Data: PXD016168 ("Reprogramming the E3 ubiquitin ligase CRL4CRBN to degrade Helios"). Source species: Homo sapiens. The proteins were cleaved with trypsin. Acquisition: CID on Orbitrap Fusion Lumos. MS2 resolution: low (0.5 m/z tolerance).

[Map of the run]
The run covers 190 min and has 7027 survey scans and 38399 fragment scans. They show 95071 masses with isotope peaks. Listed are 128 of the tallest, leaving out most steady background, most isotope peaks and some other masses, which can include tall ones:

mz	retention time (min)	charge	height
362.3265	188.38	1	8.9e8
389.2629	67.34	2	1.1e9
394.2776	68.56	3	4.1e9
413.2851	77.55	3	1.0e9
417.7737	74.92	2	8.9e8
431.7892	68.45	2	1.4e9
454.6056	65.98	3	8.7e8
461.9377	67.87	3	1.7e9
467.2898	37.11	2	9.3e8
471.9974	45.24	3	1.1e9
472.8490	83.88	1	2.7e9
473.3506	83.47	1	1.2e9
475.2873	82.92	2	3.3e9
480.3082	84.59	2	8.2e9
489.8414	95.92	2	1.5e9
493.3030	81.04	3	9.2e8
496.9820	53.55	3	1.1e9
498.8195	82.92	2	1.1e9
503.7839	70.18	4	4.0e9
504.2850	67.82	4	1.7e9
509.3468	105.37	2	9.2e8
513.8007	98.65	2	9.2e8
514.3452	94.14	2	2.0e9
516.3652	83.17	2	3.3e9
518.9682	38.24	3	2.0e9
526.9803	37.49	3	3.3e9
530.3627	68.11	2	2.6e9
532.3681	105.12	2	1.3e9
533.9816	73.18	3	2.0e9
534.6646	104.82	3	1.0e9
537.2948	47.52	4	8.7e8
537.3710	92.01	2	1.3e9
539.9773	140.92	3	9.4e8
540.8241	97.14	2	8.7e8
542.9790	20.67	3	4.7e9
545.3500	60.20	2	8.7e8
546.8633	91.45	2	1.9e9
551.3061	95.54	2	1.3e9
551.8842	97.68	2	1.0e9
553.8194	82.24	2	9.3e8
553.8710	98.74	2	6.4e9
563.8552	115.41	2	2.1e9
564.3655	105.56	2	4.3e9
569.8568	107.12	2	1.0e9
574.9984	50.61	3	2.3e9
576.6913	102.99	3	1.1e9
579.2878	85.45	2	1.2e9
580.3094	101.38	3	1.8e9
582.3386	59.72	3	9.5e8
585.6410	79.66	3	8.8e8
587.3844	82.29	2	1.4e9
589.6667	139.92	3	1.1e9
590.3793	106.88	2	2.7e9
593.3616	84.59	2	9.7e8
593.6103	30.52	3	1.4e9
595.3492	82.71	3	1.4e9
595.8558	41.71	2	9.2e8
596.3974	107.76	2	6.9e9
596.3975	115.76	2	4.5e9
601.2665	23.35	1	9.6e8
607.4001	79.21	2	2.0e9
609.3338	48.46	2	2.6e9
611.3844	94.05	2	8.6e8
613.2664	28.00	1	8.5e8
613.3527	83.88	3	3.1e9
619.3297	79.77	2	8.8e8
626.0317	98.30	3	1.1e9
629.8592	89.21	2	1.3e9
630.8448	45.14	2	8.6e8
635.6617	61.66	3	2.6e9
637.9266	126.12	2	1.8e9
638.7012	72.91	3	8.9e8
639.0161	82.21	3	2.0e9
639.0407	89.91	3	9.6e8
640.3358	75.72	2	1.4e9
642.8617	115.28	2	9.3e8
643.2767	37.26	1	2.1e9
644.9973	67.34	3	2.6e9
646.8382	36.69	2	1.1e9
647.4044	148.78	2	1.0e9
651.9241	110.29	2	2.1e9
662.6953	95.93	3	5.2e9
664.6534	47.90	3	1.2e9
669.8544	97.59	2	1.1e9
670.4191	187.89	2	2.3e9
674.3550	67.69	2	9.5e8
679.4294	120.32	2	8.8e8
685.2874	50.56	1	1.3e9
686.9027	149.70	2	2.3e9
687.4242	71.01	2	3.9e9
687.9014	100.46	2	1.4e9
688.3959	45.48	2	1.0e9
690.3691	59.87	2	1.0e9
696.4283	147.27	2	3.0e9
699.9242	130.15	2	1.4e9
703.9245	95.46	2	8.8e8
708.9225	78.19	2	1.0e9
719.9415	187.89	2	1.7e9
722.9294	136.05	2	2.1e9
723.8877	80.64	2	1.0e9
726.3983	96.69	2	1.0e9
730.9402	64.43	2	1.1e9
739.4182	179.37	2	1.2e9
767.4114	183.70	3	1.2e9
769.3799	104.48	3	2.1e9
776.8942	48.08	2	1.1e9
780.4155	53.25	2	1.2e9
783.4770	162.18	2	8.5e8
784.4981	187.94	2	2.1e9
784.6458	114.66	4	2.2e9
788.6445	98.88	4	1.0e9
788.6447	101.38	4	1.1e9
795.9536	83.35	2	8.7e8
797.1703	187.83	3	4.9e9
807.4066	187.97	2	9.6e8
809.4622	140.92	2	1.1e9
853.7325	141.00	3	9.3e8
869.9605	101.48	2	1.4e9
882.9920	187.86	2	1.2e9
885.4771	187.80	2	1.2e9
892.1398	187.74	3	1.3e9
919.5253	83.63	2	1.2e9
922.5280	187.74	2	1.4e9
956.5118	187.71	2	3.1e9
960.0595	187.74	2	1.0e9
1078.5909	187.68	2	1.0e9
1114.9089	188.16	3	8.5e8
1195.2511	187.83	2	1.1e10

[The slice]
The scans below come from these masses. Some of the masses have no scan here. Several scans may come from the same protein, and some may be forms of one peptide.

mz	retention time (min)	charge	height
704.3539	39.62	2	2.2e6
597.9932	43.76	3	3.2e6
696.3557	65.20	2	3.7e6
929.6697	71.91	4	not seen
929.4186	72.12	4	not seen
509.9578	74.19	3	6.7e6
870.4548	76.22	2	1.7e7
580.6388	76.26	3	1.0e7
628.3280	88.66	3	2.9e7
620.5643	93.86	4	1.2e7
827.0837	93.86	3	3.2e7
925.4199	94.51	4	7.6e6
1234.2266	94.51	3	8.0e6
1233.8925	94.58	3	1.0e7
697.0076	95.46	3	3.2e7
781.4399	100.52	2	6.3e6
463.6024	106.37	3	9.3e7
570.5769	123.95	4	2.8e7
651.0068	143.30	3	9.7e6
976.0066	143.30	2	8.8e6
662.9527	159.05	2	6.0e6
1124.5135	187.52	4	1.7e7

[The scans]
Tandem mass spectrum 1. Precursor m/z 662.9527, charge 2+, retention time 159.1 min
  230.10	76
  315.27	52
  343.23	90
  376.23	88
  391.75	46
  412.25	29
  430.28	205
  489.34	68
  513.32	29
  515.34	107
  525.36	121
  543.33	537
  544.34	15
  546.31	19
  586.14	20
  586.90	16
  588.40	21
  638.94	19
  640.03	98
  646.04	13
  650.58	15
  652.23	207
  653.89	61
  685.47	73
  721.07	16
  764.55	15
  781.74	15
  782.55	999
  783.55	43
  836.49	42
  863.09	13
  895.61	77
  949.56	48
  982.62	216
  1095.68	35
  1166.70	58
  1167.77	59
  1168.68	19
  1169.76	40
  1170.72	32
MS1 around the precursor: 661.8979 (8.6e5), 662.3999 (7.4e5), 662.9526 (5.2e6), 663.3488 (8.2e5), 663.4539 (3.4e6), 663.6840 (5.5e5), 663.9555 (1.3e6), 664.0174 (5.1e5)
Candidate: [TMT6plex]-ISLPPVLK[TMT6plex] - 0.99
Peak identities:
mz,ion
376.23,y1
489.34,y2
588.40,y3
685.47,y4
782.55,y5
391.75,y5++
895.61,y6
982.62,y7
343.23,b1
430.28,b2
543.33,b3
836.49,b6
949.56,b7
412.25,b2-H2O
525.36,b3-H2O
315.27,a1
515.34,a3
653.89,precursor-H2O++
544.34,b3 isotope
783.55,y5 isotope

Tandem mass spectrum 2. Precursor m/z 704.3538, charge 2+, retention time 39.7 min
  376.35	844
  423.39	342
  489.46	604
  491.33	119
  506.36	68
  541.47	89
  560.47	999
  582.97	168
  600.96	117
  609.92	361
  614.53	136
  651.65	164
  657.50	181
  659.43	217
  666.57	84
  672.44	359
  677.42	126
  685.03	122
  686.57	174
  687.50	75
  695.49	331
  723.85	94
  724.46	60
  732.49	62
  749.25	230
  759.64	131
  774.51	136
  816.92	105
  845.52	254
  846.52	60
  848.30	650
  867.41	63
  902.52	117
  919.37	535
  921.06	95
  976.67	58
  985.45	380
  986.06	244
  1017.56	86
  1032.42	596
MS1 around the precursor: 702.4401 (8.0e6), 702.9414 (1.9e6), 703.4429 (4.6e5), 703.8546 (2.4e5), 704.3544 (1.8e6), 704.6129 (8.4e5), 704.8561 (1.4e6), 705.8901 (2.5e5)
Candidate: [Acetyl]-M[Oxidation]NSDQDVALK[TMT6plex] - 0.99
Peak identities:
mz,ion
376.35,y1
489.46,y2
560.47,y3
659.43,y4
774.51,y5
902.52,y6
1017.56,y7
609.92,y9++
506.36,b4
749.25,b6
848.30,b7
919.37,b8
1032.42,b9
600.96,y9-H2O++
695.49,precursor-H2O++

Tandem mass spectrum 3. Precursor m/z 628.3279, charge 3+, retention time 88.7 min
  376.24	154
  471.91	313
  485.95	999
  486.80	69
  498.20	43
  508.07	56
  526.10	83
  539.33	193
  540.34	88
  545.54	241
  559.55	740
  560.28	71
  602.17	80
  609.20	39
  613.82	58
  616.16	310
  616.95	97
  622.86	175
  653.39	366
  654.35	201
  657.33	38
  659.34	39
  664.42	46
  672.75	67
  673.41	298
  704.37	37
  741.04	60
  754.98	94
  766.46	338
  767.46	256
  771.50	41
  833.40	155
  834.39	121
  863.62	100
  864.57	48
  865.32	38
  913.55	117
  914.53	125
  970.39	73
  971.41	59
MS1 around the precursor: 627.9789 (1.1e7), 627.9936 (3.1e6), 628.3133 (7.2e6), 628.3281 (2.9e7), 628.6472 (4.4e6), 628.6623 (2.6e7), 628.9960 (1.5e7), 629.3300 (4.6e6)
Candidate: [TMT6plex]-WC[Carbamidomethyl]QEHFLNYK[TMT6plex] - 0.99
Peak identities:
mz,ion
376.24,y1
539.33,y2
653.39,y3
766.46,y4
913.55,y5
526.10,y6++
704.37,b3
833.40,b4
970.39,b5
485.95,b5++
559.55,b6++
616.16,b7++
672.75,b8++
540.34,y2 isotope

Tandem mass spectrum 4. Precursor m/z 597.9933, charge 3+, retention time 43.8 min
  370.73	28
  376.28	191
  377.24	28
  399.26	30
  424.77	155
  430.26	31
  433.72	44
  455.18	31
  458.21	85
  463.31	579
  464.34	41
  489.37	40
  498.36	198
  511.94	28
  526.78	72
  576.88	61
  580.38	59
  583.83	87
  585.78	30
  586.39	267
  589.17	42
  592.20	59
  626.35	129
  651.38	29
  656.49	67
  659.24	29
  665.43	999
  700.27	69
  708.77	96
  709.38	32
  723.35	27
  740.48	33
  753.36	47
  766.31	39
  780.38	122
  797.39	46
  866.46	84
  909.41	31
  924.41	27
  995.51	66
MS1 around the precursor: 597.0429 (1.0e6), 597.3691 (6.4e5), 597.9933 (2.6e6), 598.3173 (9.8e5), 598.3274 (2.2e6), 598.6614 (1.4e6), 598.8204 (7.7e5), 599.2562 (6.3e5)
Candidate: [TMT6plex]-NNPPTLEGNYSK[TMT6plex] - 0.99
Peak identities:
mz,ion
376.28,y1
463.31,y2
626.35,y3
740.48,y4
370.73,y4++
797.39,y5
399.26,y5++
458.21,b2
753.36,b5
866.46,b6
433.72,b6++
995.51,b7
498.36,b7++
526.78,b8++
583.83,b9++
665.43,b10++
708.77,b11++
723.35,y4-NH3
780.38,y5-NH3
909.41,y6-NH3
424.77,b6-H2O++
430.26,a2
377.24,y1 isotope
464.34,y2 isotope

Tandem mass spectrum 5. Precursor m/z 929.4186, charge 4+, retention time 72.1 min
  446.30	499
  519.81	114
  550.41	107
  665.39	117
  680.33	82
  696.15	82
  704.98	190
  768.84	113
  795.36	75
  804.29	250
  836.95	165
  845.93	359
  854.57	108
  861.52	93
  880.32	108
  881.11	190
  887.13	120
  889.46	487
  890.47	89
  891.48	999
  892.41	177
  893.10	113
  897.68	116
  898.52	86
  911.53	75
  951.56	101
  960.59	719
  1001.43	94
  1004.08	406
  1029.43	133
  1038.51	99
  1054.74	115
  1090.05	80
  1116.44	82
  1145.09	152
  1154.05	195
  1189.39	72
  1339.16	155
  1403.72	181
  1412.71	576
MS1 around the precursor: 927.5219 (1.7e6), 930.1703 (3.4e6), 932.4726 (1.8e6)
Candidate: [TMT6plex]-TDSFSSM[Oxidation]TSDSDTTSPTGQQPSDAFPEDSSK[TMT6plex] - 0.99
Peak identities:
mz,ion
550.41,y3
665.39,y4
891.48,y6
1038.51,y7
519.81,y7++
704.98,y11++
768.84,y12++
861.52,y14++
960.59,y16++
1004.08,y17++
1054.74,y18++
446.30,b2
680.33,b4
854.57,b6
1001.43,b7
1189.39,b9
1090.05,b19++
1339.16,b24++
1412.71,b25++
951.56,y16-H2O++
795.36,b13-H2O++
889.46,b15-H2O++
1145.09,b20-H2O++
1403.72,b25-H2O++
892.41,y6 isotope

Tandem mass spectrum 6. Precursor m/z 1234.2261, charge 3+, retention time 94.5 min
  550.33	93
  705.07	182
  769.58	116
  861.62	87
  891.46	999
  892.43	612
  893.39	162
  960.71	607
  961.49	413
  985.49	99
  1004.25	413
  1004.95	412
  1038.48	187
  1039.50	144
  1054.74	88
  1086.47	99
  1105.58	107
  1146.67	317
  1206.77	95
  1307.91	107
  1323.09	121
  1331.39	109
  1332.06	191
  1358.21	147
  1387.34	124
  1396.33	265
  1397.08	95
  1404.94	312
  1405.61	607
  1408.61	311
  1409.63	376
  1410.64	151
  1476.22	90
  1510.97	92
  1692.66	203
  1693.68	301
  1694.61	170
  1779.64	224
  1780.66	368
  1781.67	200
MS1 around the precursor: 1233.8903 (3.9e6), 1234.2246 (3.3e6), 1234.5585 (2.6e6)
Candidate: [TMT6plex]-TDSFSSMTSDSDTTSPTGQQPSDAFPEDSSK[TMT6plex] selected as M+2 - 0.75 or [TMT6plex]-TDSFSSMTSDSDTTSPTGQQ[Deamidated]PSDAFPEDSSK[TMT6plex] selected as M+1 - 0.10 or [TMT6plex]-TDSFSSMTSDSDTTSPTGQ[Deamidated]QPSDAFPEDSSK[TMT6plex] selected as M+1 - 0.05
Either deamidation, or the instrument picked a heavier isotope.
Peak identities (best match):
mz,ion
550.33,y3
891.46,y6
1038.48,y7
1408.61,y11
705.07,y11++
861.62,y14++
960.71,y16++
1004.25,y17++
1054.74,y18++
985.49,b7
1086.47,b8
1692.66,b14
1779.64,b15
1331.39,b24++
1404.94,b25++
892.43,y6 isotope
1039.50,y7 isotope

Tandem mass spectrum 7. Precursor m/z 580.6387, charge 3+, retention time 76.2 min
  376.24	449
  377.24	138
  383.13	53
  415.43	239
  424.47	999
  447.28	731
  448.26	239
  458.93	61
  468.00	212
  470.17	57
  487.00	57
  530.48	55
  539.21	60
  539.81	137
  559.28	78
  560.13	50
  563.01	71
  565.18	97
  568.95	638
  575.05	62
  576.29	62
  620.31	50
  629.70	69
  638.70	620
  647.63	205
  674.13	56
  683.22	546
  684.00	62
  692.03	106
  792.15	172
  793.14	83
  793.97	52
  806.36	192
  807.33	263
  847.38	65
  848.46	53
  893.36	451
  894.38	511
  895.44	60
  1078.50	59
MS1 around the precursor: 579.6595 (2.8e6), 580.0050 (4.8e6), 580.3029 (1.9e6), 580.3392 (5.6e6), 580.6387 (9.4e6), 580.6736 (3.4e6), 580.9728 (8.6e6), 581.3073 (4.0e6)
Candidate: [TMT6plex]-NEFWSPSSEAK[TMT6plex] - 0.99
Peak identities:
mz,ion
376.24,y1
447.28,y2
847.38,y6
424.47,y6++
468.00,y7++
620.31,b3
806.36,b4
893.36,b5
539.21,b7++
647.63,b9++
683.22,b10++
559.28,y3-NH3
415.43,y6-H2O++
377.24,y1 isotope
448.26,y2 isotope

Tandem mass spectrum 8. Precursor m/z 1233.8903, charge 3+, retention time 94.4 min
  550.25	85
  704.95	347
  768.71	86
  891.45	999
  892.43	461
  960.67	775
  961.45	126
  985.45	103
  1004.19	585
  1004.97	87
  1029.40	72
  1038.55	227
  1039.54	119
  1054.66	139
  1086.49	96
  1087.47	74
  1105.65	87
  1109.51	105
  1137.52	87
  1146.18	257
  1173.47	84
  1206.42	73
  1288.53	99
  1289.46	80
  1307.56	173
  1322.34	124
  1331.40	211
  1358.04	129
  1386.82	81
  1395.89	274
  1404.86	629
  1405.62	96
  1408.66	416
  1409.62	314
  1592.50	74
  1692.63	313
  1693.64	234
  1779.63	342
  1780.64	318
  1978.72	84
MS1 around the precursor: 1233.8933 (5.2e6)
Candidate: [TMT6plex]-TDSFSSMTSDSDTTSPTGQQPSDAFPEDSSK[TMT6plex] selected as M+1 - 0.85 or something else - 0.15
Peak identities:
mz,ion
550.25,y3
891.45,y6
1038.55,y7
1109.51,y8
1408.66,y11
704.95,y11++
768.71,y12++
960.67,y16++
1004.19,y17++
1054.66,y18++
1307.56,y23++
1358.04,y24++
985.45,b7
1086.49,b8
1173.47,b9
1288.53,b10
1692.63,b14
1779.63,b15
1146.18,b20++
1331.40,b24++
1404.86,b25++
892.43,y6 isotope
1039.54,y7 isotope
1087.47,b8 isotope
1289.46,b10 isotope
1409.62,y11 isotope
1693.64,b14 isotope
1780.64,b15 isotope

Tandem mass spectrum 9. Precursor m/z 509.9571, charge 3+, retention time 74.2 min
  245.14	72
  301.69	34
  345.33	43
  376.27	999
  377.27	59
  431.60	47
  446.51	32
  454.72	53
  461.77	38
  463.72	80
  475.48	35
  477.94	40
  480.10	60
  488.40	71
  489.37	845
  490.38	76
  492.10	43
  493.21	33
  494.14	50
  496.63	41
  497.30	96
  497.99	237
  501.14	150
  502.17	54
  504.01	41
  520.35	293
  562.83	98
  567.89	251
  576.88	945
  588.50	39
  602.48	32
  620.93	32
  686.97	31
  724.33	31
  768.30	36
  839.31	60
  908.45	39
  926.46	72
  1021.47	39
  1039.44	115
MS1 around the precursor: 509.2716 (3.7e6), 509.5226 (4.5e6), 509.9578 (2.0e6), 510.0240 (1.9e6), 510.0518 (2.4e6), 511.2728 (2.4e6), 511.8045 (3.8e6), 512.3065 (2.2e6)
Candidate: DTDVHTVASLLK[TMT6plex] - 0.99
Peak identities:
mz,ion
376.27,y1
489.37,y2
245.14,y2++
602.48,y3
301.69,y3++
345.33,y4++
768.30,b7
839.31,b8
926.46,b9
463.72,b9++
1039.44,b10
520.35,b10++
576.88,b11++
908.45,b9-H2O
1021.47,b10-H2O
567.89,b11-H2O++
377.27,y1 isotope
490.38,y2 isotope

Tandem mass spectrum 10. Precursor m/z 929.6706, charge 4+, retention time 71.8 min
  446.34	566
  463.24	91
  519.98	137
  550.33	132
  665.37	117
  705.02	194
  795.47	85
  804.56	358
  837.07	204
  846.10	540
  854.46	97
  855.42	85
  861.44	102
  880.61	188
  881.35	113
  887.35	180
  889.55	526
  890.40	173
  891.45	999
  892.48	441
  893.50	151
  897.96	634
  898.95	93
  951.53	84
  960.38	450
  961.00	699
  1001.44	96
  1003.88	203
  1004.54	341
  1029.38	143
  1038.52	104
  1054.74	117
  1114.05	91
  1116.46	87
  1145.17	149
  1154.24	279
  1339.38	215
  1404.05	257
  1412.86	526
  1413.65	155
Candidate: [TMT6plex]-TDSFSSM[Oxidation]TSDSDTTSPTGQQPSDAFPEDSSK[TMT6plex] selected as M+1 - 0.90
Peak identities:
mz,ion
463.24,y2
550.33,y3
665.37,y4
891.45,y6
1038.52,y7
519.98,y7++
705.02,y11++
861.44,y14++
960.38,y16++
1003.88,y17++
1054.74,y18++
446.34,b2
854.46,b6
1001.44,b7
804.56,b13++
1154.24,b20++
1339.38,b24++
1412.86,b25++
951.53,y16-H2O++
889.55,b15-H2O++
1145.17,b20-H2O++
892.48,y6 isotope

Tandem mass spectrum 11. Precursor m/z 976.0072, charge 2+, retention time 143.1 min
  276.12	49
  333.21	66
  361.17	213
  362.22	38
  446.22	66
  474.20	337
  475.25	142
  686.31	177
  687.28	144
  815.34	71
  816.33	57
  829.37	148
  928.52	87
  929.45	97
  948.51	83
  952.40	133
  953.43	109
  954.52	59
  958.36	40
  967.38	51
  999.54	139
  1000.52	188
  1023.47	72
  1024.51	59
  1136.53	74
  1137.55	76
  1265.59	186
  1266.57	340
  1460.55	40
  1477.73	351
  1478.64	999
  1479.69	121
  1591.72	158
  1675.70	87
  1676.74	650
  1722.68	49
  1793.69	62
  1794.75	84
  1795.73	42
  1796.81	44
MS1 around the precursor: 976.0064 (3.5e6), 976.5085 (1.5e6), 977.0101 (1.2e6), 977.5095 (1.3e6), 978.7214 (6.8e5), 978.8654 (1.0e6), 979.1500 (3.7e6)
Candidate: [TMT6plex]-MIPDELAPTYSLDTR - 0.99
Peak identities:
mz,ion
276.12,y2
952.40,y8
1023.47,y9
1136.53,y10
1265.59,y11
1477.73,y13
361.17,b1
474.20,b2
686.31,b4
815.34,b5
928.52,b6
999.54,b7
1675.70,b13
1460.55,y13-NH3
333.21,a1
446.22,a2
362.22,b1 isotope
475.25,b2 isotope
1024.51,y9 isotope

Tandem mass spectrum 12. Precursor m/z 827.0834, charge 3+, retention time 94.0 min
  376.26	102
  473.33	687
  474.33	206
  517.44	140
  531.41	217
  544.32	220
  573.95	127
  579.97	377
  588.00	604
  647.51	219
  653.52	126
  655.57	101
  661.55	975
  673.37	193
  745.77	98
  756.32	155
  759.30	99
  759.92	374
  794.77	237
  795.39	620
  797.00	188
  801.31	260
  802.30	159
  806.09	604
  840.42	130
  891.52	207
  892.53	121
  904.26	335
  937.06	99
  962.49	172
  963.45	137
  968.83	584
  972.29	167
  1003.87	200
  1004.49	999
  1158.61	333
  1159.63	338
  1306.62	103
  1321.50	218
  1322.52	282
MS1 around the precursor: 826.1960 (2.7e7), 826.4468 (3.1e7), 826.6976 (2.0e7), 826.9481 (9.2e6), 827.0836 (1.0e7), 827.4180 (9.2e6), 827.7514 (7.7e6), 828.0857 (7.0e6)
Candidate: [TMT6plex]-C[Carbamidomethyl]C[Carbamidomethyl]NHPYLFPVAAM[Oxidation]EAPK[TMT6plex] - 0.99
Peak identities:
mz,ion
376.26,y1
473.33,y2
544.32,y3
673.37,y4
891.52,y6
962.49,y7
1158.61,y9
579.97,y9++
653.52,y10++
840.42,y13++
801.31,b4
588.00,b7++
1321.50,b8
661.55,b8++
759.30,b10++
794.77,b11++
904.26,b13++
968.83,b14++
1003.87,b15++
531.41,y8++ or b6++
474.33,y2 isotope
802.30,b4 isotope
892.53,y6 isotope

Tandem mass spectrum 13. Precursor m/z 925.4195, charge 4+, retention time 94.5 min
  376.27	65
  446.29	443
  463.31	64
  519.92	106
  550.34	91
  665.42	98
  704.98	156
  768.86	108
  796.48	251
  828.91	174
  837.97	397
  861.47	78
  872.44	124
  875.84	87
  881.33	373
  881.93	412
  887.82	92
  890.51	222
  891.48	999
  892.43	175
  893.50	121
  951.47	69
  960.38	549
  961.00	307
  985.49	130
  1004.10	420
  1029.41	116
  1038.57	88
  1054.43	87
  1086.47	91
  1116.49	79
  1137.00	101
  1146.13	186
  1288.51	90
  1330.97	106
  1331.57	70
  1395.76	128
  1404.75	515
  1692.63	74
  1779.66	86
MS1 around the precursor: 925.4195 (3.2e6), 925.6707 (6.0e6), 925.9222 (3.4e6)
Against scan 5, this peptide measures about 16.00 Da lighter. Shared peaks include that scan's y7, y7++, y11++, y12++, y14++, y16++, y17++ and y18++. Shifted by that mass, divided by the ion's charge: that scan's b7 to 985.49, b24++ to 1330.97, b25++ to 1404.75.
Candidate: [TMT6plex]-TDSFSSMTSDSDTTSPTGQQPSDAFPEDSSK[TMT6plex] - 0.99
Peak identities:
mz,ion
376.27,y1
463.31,y2
550.34,y3
665.42,y4
891.48,y6
1038.57,y7
519.92,y7++
704.98,y11++
768.86,y12++
861.47,y14++
960.38,y16++
1004.10,y17++
1054.43,y18++
446.29,b2
985.49,b7
1086.47,b8
1288.51,b10
796.48,b13++
1692.63,b14
1779.66,b15
890.51,b15++
1146.13,b20++
1330.97,b24++
1404.75,b25++
951.47,y16-H2O++
881.33,b15-H2O++
1137.00,b20-H2O++
1395.76,b25-H2O++
892.43,y6 isotope

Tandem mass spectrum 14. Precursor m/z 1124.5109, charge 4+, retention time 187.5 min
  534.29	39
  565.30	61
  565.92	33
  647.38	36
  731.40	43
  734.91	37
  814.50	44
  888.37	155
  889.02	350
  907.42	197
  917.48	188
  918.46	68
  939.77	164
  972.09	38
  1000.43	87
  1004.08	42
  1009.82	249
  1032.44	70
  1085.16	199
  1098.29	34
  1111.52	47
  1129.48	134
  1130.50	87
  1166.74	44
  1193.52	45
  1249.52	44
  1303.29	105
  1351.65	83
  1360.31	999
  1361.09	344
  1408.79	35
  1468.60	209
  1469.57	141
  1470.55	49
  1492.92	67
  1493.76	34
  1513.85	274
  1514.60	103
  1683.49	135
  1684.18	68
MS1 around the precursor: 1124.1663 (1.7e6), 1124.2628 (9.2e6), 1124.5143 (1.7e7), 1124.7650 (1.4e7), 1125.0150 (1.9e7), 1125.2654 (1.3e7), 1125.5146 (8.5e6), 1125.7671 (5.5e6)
Candidate: [TMT6plex]-DGGELLC[Carbamidomethyl]C[Carbamidomethyl]DTC[Carbamidomethyl]PSSYHIHC[Carbamidomethyl]LNPPLPEIPN[Deamidated]GEWLC[Carbamidomethyl]PR selected as M+1 - 0.90
Peak identities:
mz,ion
731.40,y5
917.48,y7
1032.44,y8
1129.48,y9
565.30,y9++
1468.60,y12
734.91,y12++
888.37,y15++
1492.92,y25++
814.50,b6
1249.52,b9
1098.29,b17++
1166.74,b18++
1303.29,b20++
1360.31,b21++
907.42,b21+++
1408.79,b22++
939.77,b22+++
1513.85,b24++
1009.82,b24+++
1085.16,b26+++
1683.49,b27++
1111.52,y9-H2O
918.46,y7 isotope
1130.50,y9 isotope
1469.57,y12 isotope

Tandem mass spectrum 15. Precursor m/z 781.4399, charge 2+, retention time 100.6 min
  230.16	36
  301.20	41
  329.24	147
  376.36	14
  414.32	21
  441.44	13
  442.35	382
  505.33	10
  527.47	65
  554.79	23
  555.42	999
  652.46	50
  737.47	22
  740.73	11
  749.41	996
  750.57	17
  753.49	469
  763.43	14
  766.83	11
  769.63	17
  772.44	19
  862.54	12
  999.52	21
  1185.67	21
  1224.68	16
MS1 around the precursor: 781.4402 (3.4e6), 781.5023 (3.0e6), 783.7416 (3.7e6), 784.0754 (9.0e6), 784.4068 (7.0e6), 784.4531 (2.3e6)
Candidate: [TMT6plex]-M[Oxidation]SVWLQQGVLR - 0.90
Peak identities:
mz,ion
999.52,y8
1185.67,y10
749.41,b4
862.54,b5
555.42,y5-NH3
750.57,b4 isotope

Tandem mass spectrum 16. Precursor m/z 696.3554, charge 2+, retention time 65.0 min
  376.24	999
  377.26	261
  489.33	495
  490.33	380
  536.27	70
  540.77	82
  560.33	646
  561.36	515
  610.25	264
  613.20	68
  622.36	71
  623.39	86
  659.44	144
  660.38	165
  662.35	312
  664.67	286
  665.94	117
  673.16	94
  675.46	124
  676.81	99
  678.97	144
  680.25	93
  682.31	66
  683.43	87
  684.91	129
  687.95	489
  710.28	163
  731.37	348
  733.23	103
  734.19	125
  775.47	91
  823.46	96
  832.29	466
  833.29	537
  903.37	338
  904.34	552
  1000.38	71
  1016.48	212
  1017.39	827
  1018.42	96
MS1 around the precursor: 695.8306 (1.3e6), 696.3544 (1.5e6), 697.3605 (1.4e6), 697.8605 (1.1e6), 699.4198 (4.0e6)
Against scan 2, this peptide measures about 16.00 Da lighter. The peaks in common include that scan's y1, y2, y3, y4 and y7. Shifted by that mass: scan 2's b6 to 733.23, b7 to 832.29, b8 to 903.37, b9 to 1016.48.
Candidate: [Acetyl]-MNSDQDVALK[TMT6plex] - 0.99
Peak identities:
mz,ion
376.24,y1
489.33,y2
560.33,y3
659.44,y4
1017.39,y7
733.23,b6
832.29,b7
903.37,b8
1016.48,b9
1000.38,y7-NH3
377.26,y1 isotope
1018.42,y7 isotope

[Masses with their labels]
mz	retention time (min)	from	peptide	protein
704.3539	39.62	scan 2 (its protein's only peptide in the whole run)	[Acetyl]-M[Oxidation]NSDQDVALK[TMT6plex]	USP6NL (rests on one peptide)
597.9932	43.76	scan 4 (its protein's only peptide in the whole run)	[TMT6plex]-NNPPTLEGNYSK[TMT6plex]	STK24 (or a close relative) (rests on one peptide)
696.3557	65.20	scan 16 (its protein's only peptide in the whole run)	[Acetyl]-MNSDQDVALK[TMT6plex]	USP6NL (rests on one peptide)
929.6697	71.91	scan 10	[TMT6plex]-TDSFSSM[Oxidation]TSDSDTTSPTGQQPSDAFPEDSSK[TMT6plex] selected as M+1	ARHGAP25
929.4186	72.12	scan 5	[TMT6plex]-TDSFSSM[Oxidation]TSDSDTTSPTGQQPSDAFPEDSSK[TMT6plex]	ARHGAP25
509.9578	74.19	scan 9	DTDVHTVASLLK[TMT6plex]	ARHGAP25
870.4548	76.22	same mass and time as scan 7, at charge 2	[TMT6plex]-NEFWSPSSEAK[TMT6plex]	ARHGAP25
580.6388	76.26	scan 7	[TMT6plex]-NEFWSPSSEAK[TMT6plex]	ARHGAP25
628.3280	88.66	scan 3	[TMT6plex]-WC[Carbamidomethyl]QEHFLNYK[TMT6plex]	DHX35
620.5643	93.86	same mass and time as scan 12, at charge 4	[TMT6plex]-C[Carbamidomethyl]C[Carbamidomethyl]NHPYLFPVAAM[Oxidation]EAPK[TMT6plex]	CHD4
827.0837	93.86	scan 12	[TMT6plex]-C[Carbamidomethyl]C[Carbamidomethyl]NHPYLFPVAAM[Oxidation]EAPK[TMT6plex]	CHD4
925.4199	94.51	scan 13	[TMT6plex]-TDSFSSMTSDSDTTSPTGQQPSDAFPEDSSK[TMT6plex]	ARHGAP25
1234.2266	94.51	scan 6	[TMT6plex]-TDSFSSMTSDSDTTSPTGQQPSDAFPEDSSK[TMT6plex] selected as M+2 (uncertain)	ARHGAP25
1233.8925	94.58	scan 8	[TMT6plex]-TDSFSSMTSDSDTTSPTGQQPSDAFPEDSSK[TMT6plex] selected as M+1	ARHGAP25
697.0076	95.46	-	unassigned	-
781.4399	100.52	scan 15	[TMT6plex]-M[Oxidation]SVWLQQGVLR	ANAPC2
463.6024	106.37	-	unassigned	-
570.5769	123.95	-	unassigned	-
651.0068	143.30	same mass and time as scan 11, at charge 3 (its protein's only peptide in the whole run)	[TMT6plex]-MIPDELAPTYSLDTR	EML2 (rests on one peptide)
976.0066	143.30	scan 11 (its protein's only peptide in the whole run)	[TMT6plex]-MIPDELAPTYSLDTR	EML2 (rests on one peptide)
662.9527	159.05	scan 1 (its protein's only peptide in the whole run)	[TMT6plex]-ISLPPVLK[TMT6plex]	GTF2H3 (rests on one peptide)
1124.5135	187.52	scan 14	[TMT6plex]-DGGELLC[Carbamidomethyl]C[Carbamidomethyl]DTC[Carbamidomethyl]PSSYHIHC[Carbamidomethyl]LNPPLPEIPN[Deamidated]GEWLC[Carbamidomethyl]PR selected as M+1	CHD4

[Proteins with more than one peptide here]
- Scans 5, 6, 7, 8, 9, 10 and 13: 3 peptides of Rho GTPase-activating protein 25 (ARHGAP25, P42331). These scans cover residues 225-236, 393-423 and 467-477 of its 645 residues.
- Scans 12 and 14: 2 peptides of Chromodomain-helicase-DNA-binding protein 4 (CHD4, Q14839). These scans cover residues 457-492 and 1018-1034 of its 1912 residues.